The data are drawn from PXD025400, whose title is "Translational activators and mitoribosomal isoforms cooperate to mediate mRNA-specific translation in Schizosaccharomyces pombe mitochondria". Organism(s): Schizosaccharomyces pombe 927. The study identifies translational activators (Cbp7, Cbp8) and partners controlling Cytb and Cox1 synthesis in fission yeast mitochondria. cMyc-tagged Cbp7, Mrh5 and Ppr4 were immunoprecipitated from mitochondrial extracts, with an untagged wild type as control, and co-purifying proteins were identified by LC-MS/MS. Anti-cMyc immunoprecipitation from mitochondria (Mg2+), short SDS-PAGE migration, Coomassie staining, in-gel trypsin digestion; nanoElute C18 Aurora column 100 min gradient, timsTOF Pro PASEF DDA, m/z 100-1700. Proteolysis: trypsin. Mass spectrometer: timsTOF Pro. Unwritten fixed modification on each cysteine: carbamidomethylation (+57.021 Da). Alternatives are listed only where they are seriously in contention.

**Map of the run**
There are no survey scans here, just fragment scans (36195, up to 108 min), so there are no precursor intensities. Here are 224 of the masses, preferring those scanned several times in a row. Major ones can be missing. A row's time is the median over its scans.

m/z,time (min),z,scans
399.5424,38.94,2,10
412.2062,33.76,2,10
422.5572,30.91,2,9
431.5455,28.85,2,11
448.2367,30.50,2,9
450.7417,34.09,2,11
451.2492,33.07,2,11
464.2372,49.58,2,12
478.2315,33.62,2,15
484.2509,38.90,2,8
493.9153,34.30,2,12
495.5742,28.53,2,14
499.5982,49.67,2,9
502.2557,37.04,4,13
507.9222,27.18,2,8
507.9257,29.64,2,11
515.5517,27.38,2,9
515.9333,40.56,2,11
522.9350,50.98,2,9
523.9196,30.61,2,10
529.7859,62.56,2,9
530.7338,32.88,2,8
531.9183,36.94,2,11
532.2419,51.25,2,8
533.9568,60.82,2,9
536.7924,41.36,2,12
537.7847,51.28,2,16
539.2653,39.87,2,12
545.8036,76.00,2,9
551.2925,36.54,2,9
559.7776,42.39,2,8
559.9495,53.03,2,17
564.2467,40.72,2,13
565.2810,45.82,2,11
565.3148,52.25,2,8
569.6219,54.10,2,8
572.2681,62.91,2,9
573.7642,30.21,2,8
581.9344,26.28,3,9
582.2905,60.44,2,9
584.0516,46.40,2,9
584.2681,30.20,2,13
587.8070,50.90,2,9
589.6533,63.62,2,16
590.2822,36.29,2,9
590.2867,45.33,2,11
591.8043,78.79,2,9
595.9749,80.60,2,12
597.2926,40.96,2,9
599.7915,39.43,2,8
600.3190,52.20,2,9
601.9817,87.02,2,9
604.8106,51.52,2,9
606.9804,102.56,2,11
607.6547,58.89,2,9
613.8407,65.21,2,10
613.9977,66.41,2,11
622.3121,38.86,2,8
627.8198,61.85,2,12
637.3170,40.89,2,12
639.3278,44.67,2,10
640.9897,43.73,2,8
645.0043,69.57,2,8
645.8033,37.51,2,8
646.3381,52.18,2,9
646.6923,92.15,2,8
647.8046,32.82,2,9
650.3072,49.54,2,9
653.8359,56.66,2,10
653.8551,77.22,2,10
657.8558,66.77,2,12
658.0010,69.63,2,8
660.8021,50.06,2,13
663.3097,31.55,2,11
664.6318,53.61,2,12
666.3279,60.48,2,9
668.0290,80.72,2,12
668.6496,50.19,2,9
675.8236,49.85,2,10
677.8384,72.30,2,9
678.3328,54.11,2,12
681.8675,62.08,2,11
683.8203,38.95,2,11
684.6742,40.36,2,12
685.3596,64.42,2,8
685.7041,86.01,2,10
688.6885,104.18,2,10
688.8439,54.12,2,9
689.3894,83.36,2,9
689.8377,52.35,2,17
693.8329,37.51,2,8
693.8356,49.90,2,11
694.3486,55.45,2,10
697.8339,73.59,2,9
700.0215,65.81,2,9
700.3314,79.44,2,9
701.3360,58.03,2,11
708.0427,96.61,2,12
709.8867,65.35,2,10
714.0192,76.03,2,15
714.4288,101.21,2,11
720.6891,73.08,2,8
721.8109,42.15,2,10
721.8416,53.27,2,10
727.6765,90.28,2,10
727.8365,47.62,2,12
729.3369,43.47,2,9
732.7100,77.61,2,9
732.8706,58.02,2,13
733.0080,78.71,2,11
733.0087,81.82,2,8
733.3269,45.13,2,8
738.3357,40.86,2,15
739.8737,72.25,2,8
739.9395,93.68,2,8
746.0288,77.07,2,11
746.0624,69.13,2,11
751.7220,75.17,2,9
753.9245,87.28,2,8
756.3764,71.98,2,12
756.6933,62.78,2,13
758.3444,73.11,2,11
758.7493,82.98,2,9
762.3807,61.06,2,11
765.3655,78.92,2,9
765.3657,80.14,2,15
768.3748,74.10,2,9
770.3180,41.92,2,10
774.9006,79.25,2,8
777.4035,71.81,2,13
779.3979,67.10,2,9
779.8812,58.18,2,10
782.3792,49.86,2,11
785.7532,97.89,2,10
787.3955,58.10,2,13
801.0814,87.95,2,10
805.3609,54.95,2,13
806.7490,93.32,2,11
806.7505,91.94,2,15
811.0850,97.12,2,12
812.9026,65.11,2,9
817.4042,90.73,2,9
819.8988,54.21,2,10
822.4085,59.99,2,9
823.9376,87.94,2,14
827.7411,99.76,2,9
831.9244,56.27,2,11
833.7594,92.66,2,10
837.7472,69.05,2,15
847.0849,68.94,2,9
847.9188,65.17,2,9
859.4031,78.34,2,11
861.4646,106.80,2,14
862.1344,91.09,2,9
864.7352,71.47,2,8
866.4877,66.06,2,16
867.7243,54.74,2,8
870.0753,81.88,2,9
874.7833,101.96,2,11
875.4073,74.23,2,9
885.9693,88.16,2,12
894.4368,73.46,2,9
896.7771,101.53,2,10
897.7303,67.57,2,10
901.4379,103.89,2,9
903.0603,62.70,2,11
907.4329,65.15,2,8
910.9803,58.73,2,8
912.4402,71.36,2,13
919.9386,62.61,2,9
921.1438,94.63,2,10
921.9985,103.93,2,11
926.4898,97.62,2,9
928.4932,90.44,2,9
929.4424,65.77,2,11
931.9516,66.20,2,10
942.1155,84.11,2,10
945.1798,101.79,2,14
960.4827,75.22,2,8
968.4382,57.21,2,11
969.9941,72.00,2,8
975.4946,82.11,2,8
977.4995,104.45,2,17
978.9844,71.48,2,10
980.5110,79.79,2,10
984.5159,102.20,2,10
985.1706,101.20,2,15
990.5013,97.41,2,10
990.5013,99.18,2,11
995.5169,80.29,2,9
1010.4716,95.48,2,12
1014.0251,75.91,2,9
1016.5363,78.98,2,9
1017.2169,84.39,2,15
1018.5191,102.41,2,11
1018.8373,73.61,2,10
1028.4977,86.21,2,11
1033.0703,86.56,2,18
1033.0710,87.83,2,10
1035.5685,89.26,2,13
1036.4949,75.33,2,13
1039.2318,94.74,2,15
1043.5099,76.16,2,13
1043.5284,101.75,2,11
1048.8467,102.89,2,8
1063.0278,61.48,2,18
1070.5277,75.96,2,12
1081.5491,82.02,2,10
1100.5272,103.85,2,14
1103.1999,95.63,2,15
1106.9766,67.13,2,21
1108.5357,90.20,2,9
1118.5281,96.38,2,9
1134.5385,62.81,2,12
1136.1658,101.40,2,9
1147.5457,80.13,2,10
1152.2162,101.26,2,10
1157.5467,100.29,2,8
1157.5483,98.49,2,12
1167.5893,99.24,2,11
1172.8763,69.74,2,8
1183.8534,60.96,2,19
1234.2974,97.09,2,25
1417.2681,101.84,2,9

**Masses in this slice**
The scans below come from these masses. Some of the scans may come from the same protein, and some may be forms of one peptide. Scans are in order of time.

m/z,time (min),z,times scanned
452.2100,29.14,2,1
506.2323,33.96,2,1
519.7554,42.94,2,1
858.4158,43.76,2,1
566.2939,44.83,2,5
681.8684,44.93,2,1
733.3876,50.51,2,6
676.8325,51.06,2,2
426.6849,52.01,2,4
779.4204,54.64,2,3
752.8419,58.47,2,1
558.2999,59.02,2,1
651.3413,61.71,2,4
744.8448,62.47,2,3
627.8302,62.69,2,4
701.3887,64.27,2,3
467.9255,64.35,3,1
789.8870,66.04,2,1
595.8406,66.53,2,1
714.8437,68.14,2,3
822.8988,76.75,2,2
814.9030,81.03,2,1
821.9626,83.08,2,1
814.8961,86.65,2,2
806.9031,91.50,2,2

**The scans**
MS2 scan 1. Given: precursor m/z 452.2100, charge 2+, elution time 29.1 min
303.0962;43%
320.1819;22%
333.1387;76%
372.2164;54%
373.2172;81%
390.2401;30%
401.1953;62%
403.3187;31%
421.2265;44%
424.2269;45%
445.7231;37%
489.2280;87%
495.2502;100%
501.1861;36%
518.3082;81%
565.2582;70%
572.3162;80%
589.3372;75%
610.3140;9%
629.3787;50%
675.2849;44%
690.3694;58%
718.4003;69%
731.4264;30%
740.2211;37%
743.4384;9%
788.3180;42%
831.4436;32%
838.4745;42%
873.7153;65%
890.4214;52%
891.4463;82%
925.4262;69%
Possible identities: unassigned

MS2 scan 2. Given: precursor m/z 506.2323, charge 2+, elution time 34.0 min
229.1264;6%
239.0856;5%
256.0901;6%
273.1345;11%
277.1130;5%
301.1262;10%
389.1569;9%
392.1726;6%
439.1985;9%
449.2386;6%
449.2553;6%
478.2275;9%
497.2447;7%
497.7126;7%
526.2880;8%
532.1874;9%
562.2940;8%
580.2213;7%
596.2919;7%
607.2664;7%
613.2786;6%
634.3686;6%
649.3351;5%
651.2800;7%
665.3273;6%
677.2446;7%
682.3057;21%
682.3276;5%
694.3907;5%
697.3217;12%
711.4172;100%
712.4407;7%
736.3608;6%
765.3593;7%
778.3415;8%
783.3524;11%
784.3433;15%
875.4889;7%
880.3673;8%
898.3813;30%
Possible identities:
1. LDTGEEYGK	0.90
Matched peaks: 682.3057 is y6; 783.3524 is y7; 392.1726 is y7++; 898.3813 is y8; 478.2275 is y4-H2O; 607.2664 is y5-H2O; 880.3673 is y8-H2O; 497.7126 is prec-NH3++

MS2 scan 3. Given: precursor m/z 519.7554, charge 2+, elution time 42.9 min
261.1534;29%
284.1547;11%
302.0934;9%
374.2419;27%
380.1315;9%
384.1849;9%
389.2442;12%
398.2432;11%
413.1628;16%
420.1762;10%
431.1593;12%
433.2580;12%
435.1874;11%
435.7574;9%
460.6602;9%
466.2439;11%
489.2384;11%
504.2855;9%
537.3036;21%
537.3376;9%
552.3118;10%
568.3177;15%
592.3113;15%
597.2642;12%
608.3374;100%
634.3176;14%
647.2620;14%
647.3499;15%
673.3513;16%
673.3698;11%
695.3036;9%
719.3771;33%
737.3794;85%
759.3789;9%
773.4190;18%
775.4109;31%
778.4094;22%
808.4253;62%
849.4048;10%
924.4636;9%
Possible identities:
1. ETAEAYLGGK	0.99
Matched peaks: 261.1534 is y3; 374.2419 is y4; 537.3036 is y5; 608.3374 is y6; 737.3794 is y7; 808.4253 is y8; 719.3771 is y7-H2O; 413.1628 is b4-H2O; 647.2620 is b6-H2O; 435.1874 is internal AEAY

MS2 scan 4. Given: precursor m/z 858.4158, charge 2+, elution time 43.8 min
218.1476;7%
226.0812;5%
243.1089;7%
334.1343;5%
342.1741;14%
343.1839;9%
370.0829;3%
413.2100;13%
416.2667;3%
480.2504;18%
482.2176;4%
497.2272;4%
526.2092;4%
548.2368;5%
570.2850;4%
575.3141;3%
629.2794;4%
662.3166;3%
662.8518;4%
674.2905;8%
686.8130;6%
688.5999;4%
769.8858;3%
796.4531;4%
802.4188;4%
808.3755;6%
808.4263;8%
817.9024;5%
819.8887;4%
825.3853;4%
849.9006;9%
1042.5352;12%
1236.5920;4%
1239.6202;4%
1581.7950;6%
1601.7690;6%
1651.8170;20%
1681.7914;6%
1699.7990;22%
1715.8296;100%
Possible identities:
1. NQVAM(ox)NPHNTIFDAK	0.99
Matched peaks: 218.1476 is y2; 480.2504 is y4; 808.4263 is y7; 1042.5352 is y9; 1601.7690 is y14; 243.1089 is b2; 342.1741 is b3; 413.2100 is b4; 674.2905 is b6; 1236.5920 is b11; 575.3141 is y5-H2O; 570.2850 is y10-NH3++; 226.0812 is b2-NH3; 849.9006 is prec-NH3++

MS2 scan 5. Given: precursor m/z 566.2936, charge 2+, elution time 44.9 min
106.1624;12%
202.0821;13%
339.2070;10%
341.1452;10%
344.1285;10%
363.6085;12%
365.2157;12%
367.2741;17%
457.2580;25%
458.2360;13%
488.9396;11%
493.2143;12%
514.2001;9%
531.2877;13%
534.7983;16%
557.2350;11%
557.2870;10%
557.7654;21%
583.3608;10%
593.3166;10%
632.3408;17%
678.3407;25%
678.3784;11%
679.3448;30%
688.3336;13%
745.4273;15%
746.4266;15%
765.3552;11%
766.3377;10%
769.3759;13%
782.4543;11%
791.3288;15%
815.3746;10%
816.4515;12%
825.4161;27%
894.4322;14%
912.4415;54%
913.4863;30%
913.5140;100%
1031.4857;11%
Possible identities:
1. AM(ox)PALLEQSR	0.90
Matched peaks: 632.3408 is y5; 745.4273 is y6; 816.4515 is y7; 913.5140 is y8; 457.2580 is y8++; 557.2870 is prec-H2O++

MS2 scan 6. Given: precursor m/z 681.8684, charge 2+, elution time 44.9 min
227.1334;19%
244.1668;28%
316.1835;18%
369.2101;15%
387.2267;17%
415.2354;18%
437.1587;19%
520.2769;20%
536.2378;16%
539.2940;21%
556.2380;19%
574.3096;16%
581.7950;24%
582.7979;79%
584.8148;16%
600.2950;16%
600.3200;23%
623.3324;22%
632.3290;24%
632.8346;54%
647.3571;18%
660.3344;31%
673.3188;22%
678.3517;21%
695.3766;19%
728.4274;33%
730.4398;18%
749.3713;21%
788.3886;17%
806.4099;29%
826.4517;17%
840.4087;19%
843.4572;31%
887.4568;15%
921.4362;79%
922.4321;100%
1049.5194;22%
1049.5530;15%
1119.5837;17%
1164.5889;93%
Possible identities:
1. VVSSFDKIQDPK	0.90
Matched peaks: 244.1668 is y2; 728.4274 is y6; 843.4572 is y7; 1164.5889 is y10; 582.7979 is y10++; 632.3290 is y11++; 520.2769 is b5; 1119.5837 is b10; 623.3324 is y11-H2O++; 600.2950 is b11-NH3++

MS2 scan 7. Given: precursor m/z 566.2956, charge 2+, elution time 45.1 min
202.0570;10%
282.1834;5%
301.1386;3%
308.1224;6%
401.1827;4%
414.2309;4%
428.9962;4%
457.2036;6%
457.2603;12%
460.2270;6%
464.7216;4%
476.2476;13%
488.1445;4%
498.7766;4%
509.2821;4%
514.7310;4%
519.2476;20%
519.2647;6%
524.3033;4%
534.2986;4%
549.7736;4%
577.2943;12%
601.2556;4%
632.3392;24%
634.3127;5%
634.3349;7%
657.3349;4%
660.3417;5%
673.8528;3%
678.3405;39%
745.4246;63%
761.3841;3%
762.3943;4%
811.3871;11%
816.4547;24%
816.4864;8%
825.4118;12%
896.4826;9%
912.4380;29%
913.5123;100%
The same precursor as scan 5 and at about the same time. Shared peaks include scan 5's y5, y6, y7, y8 and y8++.
Possible identities:
1. AM(ox)PALLEQSR	0.99
Matched peaks: 519.2476 is y4; 632.3392 is y5; 745.4246 is y6; 816.4547 is y7; 913.5123 is y8; 457.2603 is y8++; 896.4826 is y8-NH3; 534.2986 is prec-CH4SO++; 282.1834 is internal PAL

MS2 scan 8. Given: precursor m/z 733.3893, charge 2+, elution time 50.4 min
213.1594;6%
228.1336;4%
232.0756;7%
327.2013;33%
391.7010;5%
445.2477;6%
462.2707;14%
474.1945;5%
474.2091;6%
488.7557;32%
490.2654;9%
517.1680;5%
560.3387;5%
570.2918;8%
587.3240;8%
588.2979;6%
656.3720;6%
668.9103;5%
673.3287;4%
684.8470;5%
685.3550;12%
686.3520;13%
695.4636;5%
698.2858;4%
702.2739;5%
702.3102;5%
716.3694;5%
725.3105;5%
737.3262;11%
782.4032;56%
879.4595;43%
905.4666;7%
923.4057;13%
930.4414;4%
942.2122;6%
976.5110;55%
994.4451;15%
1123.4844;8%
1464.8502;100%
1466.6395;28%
Possible identities:
1. VINYPPPPPTENK	0.99
Matched peaks: 588.2979 is y5; 685.3550 is y6; 782.4032 is y7; 391.7010 is y7++; 879.4595 is y8; 976.5110 is y9; 488.7557 is y9++; 570.2918 is y10++; 213.1594 is b2; 327.2013 is b3; 490.2654 is b4; 587.3240 is b5; 462.2707 is a4; 228.1336 is internal IN
Likely co-fragmented peptide: CALEAWNM(ox)NTNK, 2+, precursor 734.32. Ions: 232.0756 is b2; 737.3262 is y6; 923.4057 is y7; 994.4451 is y8; 1123.4844 is y9

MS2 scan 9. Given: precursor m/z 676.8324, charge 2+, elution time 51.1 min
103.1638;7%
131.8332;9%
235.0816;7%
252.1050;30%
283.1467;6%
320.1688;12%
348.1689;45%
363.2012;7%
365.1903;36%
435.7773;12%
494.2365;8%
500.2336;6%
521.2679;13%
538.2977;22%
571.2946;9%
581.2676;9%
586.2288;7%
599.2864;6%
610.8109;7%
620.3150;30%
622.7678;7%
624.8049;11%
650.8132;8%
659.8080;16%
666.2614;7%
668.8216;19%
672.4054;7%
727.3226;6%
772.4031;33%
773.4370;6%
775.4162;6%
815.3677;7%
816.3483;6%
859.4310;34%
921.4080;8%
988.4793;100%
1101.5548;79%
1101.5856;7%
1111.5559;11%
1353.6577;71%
Possible identities:
1. NHLESYAYSLR	0.99
Matched peaks: 538.2977 is y4; 772.4031 is y6; 859.4310 is y7; 988.4793 is y8; 1101.5548 is y9; 252.1050 is b2; 365.1903 is b3; 494.2365 is b4; 581.2676 is b5; 815.3677 is b7; 521.2679 is y4-NH3; 610.8109 is y10-H2O++; 235.0816 is b2-NH3; 348.1689 is b3-NH3

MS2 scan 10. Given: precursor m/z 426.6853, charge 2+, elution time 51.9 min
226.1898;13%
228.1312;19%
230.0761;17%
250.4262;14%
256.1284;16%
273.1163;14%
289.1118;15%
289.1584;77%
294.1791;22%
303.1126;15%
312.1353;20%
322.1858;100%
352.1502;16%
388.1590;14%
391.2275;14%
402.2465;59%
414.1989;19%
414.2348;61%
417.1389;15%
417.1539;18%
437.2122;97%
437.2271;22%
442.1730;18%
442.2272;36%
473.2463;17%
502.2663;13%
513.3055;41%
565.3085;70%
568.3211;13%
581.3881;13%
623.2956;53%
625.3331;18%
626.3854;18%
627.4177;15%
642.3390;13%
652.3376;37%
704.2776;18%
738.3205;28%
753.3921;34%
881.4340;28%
Possible identities:
1. GGDWDFR	0.99
Matched peaks: 322.1858 is y2; 437.2122 is y3; 623.2956 is y4; 738.3205 is y5; 230.0761 is b3; 417.1389 is internal DWD

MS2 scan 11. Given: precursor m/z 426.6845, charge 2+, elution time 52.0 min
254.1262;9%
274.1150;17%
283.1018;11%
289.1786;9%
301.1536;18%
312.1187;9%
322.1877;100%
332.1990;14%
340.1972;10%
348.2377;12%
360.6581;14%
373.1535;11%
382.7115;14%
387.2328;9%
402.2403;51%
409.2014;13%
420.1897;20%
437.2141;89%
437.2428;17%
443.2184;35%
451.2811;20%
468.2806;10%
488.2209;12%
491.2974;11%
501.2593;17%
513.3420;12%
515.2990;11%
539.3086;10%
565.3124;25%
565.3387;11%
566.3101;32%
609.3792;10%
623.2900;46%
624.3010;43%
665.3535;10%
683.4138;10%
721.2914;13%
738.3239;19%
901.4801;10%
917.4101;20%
The same precursor as scan 10 and at about the same time. Shared peaks include that scan's y2, y3, y4 and y5.
Possible identities:
1. GGDWDFR	0.99
Matched peaks: 322.1877 is y2; 437.2141 is y3; 623.2900 is y4; 738.3239 is y5; 420.1897 is y3-NH3; 721.2914 is y5-NH3; 360.6581 is y5-H2O++

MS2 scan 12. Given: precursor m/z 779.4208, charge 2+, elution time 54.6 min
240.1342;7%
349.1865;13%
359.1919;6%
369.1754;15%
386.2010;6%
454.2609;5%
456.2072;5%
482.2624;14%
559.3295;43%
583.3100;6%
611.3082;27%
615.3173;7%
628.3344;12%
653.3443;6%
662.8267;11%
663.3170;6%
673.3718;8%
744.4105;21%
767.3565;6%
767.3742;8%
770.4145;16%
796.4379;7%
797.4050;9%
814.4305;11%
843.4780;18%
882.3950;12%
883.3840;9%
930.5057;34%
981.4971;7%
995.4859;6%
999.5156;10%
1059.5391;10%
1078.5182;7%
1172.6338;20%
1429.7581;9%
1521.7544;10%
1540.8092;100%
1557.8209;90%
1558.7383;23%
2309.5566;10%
Possible identities:
1. QKELESVANPIMAK	0.99
Matched peaks: 349.1865 is y3; 559.3295 is y5; 673.3718 is y6; 744.4105 is y7; 843.4780 is y8; 930.5057 is y9; 1059.5391 is y10; 1172.6338 is y11; 1429.7581 is y13; 386.2010 is b3; 628.3344 is b5; 814.4305 is b7; 999.5156 is b9; 240.1342 is b2-NH3; 369.1754 is b3-NH3; 482.2624 is b4-NH3; 611.3082 is b5-NH3; 797.4050 is b7-NH3; 981.4971 is b9-H2O; 770.4145 is prec-H2O++; 1557.8209 is prec

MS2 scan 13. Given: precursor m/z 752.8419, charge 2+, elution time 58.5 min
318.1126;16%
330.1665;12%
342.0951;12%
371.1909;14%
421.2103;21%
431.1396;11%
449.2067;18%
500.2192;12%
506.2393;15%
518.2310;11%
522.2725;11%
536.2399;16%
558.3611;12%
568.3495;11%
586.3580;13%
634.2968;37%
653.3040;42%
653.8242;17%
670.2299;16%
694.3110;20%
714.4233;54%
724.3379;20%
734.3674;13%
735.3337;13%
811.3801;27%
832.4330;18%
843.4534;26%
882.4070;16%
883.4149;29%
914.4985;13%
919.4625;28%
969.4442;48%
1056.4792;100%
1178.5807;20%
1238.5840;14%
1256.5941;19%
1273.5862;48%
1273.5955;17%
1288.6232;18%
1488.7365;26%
Possible identities:
1. M(ox)TSISSASAWEYR	0.99
Matched peaks: 653.3040 is y4; 724.3379 is y5; 811.3801 is y6; 882.4070 is y7; 969.4442 is y8; 1056.4792 is y9; 1256.5941 is y11; 449.2067 is b4; 536.2399 is b5; 694.3110 is b7; 1238.5840 is y11-H2O; 318.1126 is b3-H2O; 518.2310 is b5-H2O; 421.2103 is a4

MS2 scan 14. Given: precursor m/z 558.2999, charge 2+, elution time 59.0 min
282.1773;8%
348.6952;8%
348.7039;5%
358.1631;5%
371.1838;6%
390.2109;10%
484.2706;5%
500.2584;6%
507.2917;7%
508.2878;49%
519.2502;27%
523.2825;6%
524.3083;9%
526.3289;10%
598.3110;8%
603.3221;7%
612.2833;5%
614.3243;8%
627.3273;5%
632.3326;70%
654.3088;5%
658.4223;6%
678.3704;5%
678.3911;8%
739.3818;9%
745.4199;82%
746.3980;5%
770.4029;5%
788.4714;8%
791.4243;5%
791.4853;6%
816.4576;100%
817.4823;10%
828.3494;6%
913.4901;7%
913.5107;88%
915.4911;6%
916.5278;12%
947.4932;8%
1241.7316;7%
Relative to scan 5, the neutral mass is about 15.99 Da lighter. Shared peaks include scan 5's y5, y6, y7 and y8.
Possible identities:
1. AMPALLEQSR	0.99
Matched peaks: 390.2109 is y3; 519.2502 is y4; 632.3326 is y5; 745.4199 is y6; 816.4576 is y7; 913.5107 is y8; 614.3243 is y5-H2O; 524.3083 is internal PALLE

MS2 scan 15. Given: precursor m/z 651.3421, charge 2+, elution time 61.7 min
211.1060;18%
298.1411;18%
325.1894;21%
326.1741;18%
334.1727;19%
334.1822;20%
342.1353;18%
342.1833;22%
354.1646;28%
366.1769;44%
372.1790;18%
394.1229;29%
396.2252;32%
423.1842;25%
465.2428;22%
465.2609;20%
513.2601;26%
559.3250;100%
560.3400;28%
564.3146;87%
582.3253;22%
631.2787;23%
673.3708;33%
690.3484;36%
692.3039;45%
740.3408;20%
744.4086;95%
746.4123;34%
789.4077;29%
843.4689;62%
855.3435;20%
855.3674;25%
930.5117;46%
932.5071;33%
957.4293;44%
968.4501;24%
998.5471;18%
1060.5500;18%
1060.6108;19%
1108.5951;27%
Relative to scan 12, this peptide measures about 256.16 Da lighter. Recurring here: scan 12's y5, y6, y7, y8 and y9. Moved by the same mass: scan 12's b5 to 372.1790 (b3 here).
Possible identities:
1. ELESVANPIMAK	0.90
Matched peaks: 559.3250 is y5; 673.3708 is y6; 744.4086 is y7; 843.4689 is y8; 930.5117 is y9; 372.1790 is b3; 354.1646 is b3-H2O; 325.1894 is internal NPI; 342.1833 is internal PIM; 396.2252 is internal ANPI

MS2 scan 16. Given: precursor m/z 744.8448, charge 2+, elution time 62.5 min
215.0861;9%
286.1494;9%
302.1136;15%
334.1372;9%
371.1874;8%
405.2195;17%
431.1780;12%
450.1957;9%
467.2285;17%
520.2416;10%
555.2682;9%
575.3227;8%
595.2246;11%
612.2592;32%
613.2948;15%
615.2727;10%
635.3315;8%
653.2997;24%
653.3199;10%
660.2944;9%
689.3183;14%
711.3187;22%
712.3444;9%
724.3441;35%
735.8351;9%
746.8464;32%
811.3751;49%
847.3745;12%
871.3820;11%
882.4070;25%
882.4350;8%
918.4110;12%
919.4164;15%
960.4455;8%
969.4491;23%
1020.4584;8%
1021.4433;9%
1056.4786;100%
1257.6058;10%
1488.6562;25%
Relative to scan 13, the neutral mass is about 15.99 Da lighter. Recurring here: scan 13's y4, y5, y6, y7, y8 and y9. Moved by the same mass: scan 13's b5 to 520.2416.
Possible identities:
1. MTSISSASAWEYR	0.99
Matched peaks: 467.2285 is y3; 653.2997 is y4; 724.3441 is y5; 811.3751 is y6; 882.4070 is y7; 969.4491 is y8; 1056.4786 is y9; 520.2416 is b5; 450.1957 is y3-NH3; 215.0861 is b2-H2O; 302.1136 is b3-H2O; 660.2944 is b7-H2O; 735.8351 is prec-H2O++

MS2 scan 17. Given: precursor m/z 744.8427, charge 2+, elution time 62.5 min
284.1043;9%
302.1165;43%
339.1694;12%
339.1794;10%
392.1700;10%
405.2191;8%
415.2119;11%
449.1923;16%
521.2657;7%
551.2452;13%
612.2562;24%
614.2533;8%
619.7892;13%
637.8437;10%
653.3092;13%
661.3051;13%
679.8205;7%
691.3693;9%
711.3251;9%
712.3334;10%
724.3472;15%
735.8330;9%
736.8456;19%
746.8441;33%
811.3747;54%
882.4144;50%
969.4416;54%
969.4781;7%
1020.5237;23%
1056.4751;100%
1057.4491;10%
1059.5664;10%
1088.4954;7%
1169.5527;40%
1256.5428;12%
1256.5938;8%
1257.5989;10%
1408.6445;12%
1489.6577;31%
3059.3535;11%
The same precursor as scan 16 and at about the same time. Shared peaks include that scan's y4, y5, y6, y7, y8 and y9.
Possible identities:
1. MTSISSASAWEYR	0.99
Matched peaks: 653.3092 is y4; 724.3472 is y5; 811.3747 is y6; 882.4144 is y7; 969.4416 is y8; 1056.4751 is y9; 1169.5527 is y10; 1256.5938 is y11; 619.7892 is y11-H2O++; 302.1165 is b3-H2O; 735.8330 is prec-H2O++; 1257.5989 is y11 isotope

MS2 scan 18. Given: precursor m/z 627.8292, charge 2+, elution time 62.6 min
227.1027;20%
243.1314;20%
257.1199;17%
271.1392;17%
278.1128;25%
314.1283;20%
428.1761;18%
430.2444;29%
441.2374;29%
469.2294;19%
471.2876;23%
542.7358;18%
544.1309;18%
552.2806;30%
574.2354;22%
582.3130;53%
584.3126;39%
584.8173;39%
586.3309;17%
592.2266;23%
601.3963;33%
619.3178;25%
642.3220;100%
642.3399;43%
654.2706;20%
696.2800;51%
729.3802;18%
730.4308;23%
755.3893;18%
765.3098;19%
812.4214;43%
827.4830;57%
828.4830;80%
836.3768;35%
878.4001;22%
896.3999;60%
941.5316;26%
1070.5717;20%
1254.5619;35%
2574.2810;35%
Possible identities:
1. SPENPEELLVK	0.99
Matched peaks: 601.3963 is y5; 730.4308 is y6; 827.4830 is y7; 941.5316 is y8; 1070.5717 is y9; 584.3126 is y10++; 428.1761 is b4; 654.2706 is b6; 896.3999 is b8; 765.3098 is b7-H2O; 878.4001 is b8-H2O; 619.3178 is prec-NH3++; 469.2294 is internal PEEL; 582.3130 is internal PEELL; 696.2800 is internal PENPEE; 584.8173 is y10++ isotope

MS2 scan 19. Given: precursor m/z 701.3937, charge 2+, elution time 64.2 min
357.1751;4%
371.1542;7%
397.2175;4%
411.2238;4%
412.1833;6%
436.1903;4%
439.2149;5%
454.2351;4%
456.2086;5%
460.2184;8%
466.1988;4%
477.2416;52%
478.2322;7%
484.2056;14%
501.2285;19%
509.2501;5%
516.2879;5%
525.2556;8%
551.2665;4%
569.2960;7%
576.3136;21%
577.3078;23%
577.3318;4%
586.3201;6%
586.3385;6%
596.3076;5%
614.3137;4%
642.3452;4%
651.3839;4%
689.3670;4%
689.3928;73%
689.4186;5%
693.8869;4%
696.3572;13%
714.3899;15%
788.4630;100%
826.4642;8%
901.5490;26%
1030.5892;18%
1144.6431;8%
Possible identities:
1. ASVNEIVLVGGSTR	0.99
Matched peaks: 477.2416 is y5; 576.3136 is y6; 689.3928 is y7; 788.4630 is y8; 901.5490 is y9; 1030.5892 is y10; 1144.6431 is y11; 501.2285 is b5; 614.3137 is b6; 826.4642 is b8; 460.2184 is y5-NH3; 484.2056 is b5-NH3; 596.3076 is b6-H2O; 696.3572 is b7-NH3; 586.3201 is a6; 357.1751 is internal NEI

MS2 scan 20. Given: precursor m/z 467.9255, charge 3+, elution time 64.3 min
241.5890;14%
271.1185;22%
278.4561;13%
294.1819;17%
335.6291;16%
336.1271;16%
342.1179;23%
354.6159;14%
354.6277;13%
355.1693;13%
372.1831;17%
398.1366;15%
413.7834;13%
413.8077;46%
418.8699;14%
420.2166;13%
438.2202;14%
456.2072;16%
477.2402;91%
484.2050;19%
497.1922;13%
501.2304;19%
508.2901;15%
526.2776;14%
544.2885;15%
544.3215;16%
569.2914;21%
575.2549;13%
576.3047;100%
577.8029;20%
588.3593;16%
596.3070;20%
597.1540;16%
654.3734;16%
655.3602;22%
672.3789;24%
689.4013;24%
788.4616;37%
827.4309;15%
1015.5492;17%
Same neutral mass as scan 19, in a different charge state and at about the same time. The peaks in common include that scan's b5, y5, y6, y7 and y8.
Possible identities:
1. ASVNEIVLVGGSTR	0.99
Matched peaks: 420.2166 is y4; 477.2402 is y5; 576.3047 is y6; 689.4013 is y7; 788.4616 is y8; 372.1831 is b4; 501.2304 is b5; 672.3789 is y7-NH3; 484.2050 is b5-NH3; 596.3070 is b6-H2O

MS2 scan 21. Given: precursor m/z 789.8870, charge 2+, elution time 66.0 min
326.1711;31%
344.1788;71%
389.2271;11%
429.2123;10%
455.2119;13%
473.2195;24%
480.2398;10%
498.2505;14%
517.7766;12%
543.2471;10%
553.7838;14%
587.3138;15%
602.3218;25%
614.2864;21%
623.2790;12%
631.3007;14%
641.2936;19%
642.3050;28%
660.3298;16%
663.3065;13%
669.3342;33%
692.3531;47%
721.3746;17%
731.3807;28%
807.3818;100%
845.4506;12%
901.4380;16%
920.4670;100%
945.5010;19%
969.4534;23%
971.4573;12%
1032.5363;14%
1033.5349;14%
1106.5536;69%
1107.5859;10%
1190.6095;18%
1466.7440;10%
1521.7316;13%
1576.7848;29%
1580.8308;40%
Possible identities:
1. ETIEWLDSNTTAAK	0.90
Matched peaks: 692.3531 is y7; 807.3818 is y8; 920.4670 is y9; 1106.5536 is y10; 553.7838 is y10++; 344.1788 is b3; 473.2195 is b4; 587.3138 is y6-H2O; 326.1711 is b3-H2O; 455.2119 is b4-H2O; 641.2936 is b5-H2O; 429.2123 is internal IEW

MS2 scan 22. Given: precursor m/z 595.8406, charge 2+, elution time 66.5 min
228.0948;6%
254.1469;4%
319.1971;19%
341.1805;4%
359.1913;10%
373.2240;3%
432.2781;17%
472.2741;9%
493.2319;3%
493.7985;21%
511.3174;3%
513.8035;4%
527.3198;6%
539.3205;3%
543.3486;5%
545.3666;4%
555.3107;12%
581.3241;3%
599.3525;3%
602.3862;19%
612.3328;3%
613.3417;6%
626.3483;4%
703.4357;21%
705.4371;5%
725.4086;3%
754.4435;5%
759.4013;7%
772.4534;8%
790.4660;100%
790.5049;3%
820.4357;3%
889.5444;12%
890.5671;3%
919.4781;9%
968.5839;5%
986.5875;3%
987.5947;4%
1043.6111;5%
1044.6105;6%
Possible identities:
1. FGPVSTGLITAK	0.99
Matched peaks: 319.1971 is y3; 432.2781 is y4; 545.3666 is y5; 602.3862 is y6; 703.4357 is y7; 790.4660 is y8; 889.5444 is y9; 986.5875 is y10; 493.7985 is y10++; 1043.6111 is y11; 759.4013 is b8; 772.4534 is y8-H2O; 968.5839 is y10-H2O; 341.1805 is internal GPVS; 359.1913 is internal STGL; 555.3107 is internal PVSTGL; 1044.6105 is y11 isotope

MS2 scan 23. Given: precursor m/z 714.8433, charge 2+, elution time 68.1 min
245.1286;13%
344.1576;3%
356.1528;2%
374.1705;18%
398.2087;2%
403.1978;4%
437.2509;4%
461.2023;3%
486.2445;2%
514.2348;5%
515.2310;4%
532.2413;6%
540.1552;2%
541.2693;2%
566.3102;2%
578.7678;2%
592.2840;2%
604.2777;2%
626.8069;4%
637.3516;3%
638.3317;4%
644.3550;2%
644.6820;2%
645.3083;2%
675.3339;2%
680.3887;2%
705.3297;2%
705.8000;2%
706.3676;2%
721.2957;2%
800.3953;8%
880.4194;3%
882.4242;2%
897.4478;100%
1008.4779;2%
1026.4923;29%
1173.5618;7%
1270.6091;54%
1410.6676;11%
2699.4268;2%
Possible identities:
1. GTPFEPYAEVYR	0.99
Matched peaks: 437.2509 is y3; 800.3953 is y6; 897.4478 is y7; 1026.4923 is y8; 1173.5618 is y9; 1270.6091 is y10; 403.1978 is b4; 532.2413 is b5; 880.4194 is y7-NH3; 1008.4779 is y8-H2O; 578.7678 is y9-NH3++; 626.8069 is y10-H2O++; 514.2348 is b5-H2O; 245.1286 is internal PF; 374.1705 is internal PFE; 461.2023 is internal EPYA; 705.3297 is internal PFEPYA

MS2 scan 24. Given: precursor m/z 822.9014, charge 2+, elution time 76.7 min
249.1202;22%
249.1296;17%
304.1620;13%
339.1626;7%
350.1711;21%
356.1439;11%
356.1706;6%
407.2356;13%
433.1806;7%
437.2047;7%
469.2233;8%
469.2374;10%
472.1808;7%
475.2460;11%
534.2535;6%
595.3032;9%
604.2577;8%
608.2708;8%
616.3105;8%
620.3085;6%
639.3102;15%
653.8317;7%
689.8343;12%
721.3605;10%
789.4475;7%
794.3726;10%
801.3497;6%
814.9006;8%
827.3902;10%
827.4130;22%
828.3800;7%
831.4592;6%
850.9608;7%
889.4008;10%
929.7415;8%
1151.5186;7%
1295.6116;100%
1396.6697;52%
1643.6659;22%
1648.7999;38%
Possible identities:
1. TFTPEEISSM(ox)VLM(ox)K	0.90
Matched peaks: 407.2356 is y3; 827.3902 is y7; 1295.6116 is y11; 1396.6697 is y12; 249.1202 is b2; 350.1711 is b3; 639.3102 is y11-H2O++; 689.8343 is y12-H2O++; 356.1439 is internal PEE

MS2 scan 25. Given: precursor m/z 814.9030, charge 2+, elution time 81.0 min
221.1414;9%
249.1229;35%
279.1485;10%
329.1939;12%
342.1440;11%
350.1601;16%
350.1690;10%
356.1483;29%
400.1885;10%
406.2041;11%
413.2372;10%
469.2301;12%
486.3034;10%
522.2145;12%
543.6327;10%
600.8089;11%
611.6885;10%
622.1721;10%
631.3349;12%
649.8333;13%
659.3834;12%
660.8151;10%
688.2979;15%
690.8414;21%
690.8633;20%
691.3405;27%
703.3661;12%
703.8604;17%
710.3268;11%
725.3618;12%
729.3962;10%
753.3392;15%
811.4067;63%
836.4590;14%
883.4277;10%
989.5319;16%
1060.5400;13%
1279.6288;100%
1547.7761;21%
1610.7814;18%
Possible identities:
1. TFTPEEISSM(ox)VLMK	0.30
2. TFTPEEISSMVLM(ox)K	0.25
The site of the modification is ambiguous.
Matched peaks (top candidate): 811.4067 is y7; 406.2041 is y7++; 1279.6288 is y11; 690.8414 is y12++; 249.1229 is b2; 350.1690 is b3; 989.5319 is y9-CH4SO; 469.2301 is internal PEEI; 691.3405 is y12++ isotope

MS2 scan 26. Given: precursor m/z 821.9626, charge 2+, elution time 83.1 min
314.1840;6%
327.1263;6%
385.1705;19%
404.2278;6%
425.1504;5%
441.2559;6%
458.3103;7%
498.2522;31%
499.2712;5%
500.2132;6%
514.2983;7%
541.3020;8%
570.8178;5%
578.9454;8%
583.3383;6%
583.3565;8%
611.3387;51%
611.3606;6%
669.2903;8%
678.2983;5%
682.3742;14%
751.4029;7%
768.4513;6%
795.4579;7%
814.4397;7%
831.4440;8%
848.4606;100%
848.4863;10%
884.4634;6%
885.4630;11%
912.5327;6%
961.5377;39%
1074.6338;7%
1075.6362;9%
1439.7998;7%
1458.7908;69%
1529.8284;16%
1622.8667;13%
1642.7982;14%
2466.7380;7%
Possible identities:
1. LAPTGEILPTGSFAIR	0.90
Matched peaks: 751.4029 is y7; 848.4606 is y8; 961.5377 is y9; 1074.6338 is y10; 1458.7908 is y14; 1529.8284 is y15; 682.3742 is b7; 795.4579 is b8; 385.1705 is internal PTGE; 498.2522 is internal PTGEI; 611.3387 is internal PTGEIL; 1075.6362 is y10 isotope

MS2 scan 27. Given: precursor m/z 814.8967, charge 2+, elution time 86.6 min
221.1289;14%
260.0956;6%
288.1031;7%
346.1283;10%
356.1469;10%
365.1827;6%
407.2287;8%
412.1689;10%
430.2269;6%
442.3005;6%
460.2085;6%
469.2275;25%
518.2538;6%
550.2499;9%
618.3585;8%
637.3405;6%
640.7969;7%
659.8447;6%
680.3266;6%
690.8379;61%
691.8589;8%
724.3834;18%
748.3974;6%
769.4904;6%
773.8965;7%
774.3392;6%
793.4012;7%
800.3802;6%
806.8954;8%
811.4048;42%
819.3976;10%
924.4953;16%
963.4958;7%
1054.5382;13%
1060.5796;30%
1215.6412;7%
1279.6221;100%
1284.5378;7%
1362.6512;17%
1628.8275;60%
Possible identities:
1. TFTPEEISSMVLM(ox)K	0.90
2. TFTPEEISSM(ox)VLMK	0.10
The site of the modification is ambiguous.
Matched peaks (top candidate): 407.2287 is y3; 637.3405 is y5; 724.3834 is y6; 811.4048 is y7; 924.4953 is y8; 1279.6221 is y11; 690.8379 is y12++; 442.3005 is y4-CH4SO; 793.4012 is y7-H2O; 1362.6512 is y12-H2O; 800.3802 is b7-H2O; 221.1289 is a2; 356.1469 is internal PEE; 469.2275 is internal PEEI

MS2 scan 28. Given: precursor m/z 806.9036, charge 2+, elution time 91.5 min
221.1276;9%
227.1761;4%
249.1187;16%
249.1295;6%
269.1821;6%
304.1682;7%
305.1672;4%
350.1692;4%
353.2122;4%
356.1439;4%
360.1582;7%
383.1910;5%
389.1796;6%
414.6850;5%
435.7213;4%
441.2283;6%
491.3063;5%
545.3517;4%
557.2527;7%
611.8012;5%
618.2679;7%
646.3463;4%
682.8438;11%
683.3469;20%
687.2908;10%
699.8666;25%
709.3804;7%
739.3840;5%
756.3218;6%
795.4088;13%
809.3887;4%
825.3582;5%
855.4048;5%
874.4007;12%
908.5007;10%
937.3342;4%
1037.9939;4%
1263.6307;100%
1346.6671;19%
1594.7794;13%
Against scan 27, the neutral mass is about 15.99 Da lighter. Moved by the same mass, divided by the ion's charge: that scan's y7 to 795.4088, y8 to 908.5007, y11 to 1263.6307, y12++ to 682.8438.
Possible identities:
1. TFTPEEISSMVLMK	0.90
Matched peaks: 795.4088 is y7; 908.5007 is y8; 1263.6307 is y11; 682.8438 is y12++; 249.1187 is b2; 350.1692 is b3; 1346.6671 is y12-H2O; 687.2908 is b6-H2O; 221.1276 is a2; 356.1439 is internal PEE

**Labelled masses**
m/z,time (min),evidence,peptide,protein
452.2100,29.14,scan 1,unassigned,-
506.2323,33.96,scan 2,LDTGEEYGK,exg3
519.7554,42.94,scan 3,ETAEAYLGGK,ssa2
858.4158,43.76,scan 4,NQVAM(ox)NPHNTIFDAK,ssa2 (or a close relative)
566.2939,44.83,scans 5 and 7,AM(ox)PALLEQSR,exg3
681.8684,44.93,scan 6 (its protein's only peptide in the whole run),VVSSFDKIQDPK,SPAC4H3.09 (rests on one peptide)
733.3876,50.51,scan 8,VINYPPPPPTENK,exg3
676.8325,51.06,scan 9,NHLESYAYSLR,ssa2 (or a close relative)
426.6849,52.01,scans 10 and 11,GGDWDFR,exg3
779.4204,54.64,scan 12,QKELESVANPIMAK,ssa2
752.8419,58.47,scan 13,M(ox)TSISSASAWEYR,exg3
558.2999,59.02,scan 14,AMPALLEQSR,exg3
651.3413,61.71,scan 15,ELESVANPIMAK,ssa2
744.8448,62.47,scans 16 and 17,MTSISSASAWEYR,exg3
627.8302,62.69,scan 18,SPENPEELLVK,SPBC336.13c
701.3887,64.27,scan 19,ASVNEIVLVGGSTR,ssa2
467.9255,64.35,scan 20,ASVNEIVLVGGSTR,ssa2
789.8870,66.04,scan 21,ETIEWLDSNTTAAK,ssa2
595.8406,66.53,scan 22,FGPVSTGLITAK,SPBC336.13c
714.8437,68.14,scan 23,GTPFEPYAEVYR,exg3
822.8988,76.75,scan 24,TFTPEEISSM(ox)VLM(ox)K,ssa2
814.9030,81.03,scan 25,TFTPEEISSM(ox)VLMK (only a guess),"ssa2, if the peptide is right"
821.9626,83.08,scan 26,LAPTGEILPTGSFAIR,mtr1
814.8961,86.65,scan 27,TFTPEEISSMVLM(ox)K (site uncertain),ssa2
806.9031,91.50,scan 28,TFTPEEISSMVLMK,ssa2

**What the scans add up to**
- Scans 2, 5, 7, 8, 10, 11, 13, 14, 16, 17 and 23: 6 peptides of Glucan 1,3-beta-glucosidase 3 (exg3, O74799). These scans cover residues 102-113, 270-278, 338-344, 351-373 and 430-442 of its 464 residues.
- Scans 3, 4, 9, 12, 15, 19, 20, 21, 24, 27 and 28: 8 peptides of Probable heat shock protein ssa2 (ssa2, O59855). These scans cover residues 55-69, 111-124, 127-136, 327-340, 538-548, 574-587 and 594-607 of its 647 residues. 2 of the peptides could also come from a close relative. Scan 25 may belong here too.
- Scans 18 and 22: 2 peptides of Mitochondrial inner membrane protease subunit 2 (SPBC336.13c, Q9UST2). These scans cover residues 82-92 and 136-147 of its 180 residues.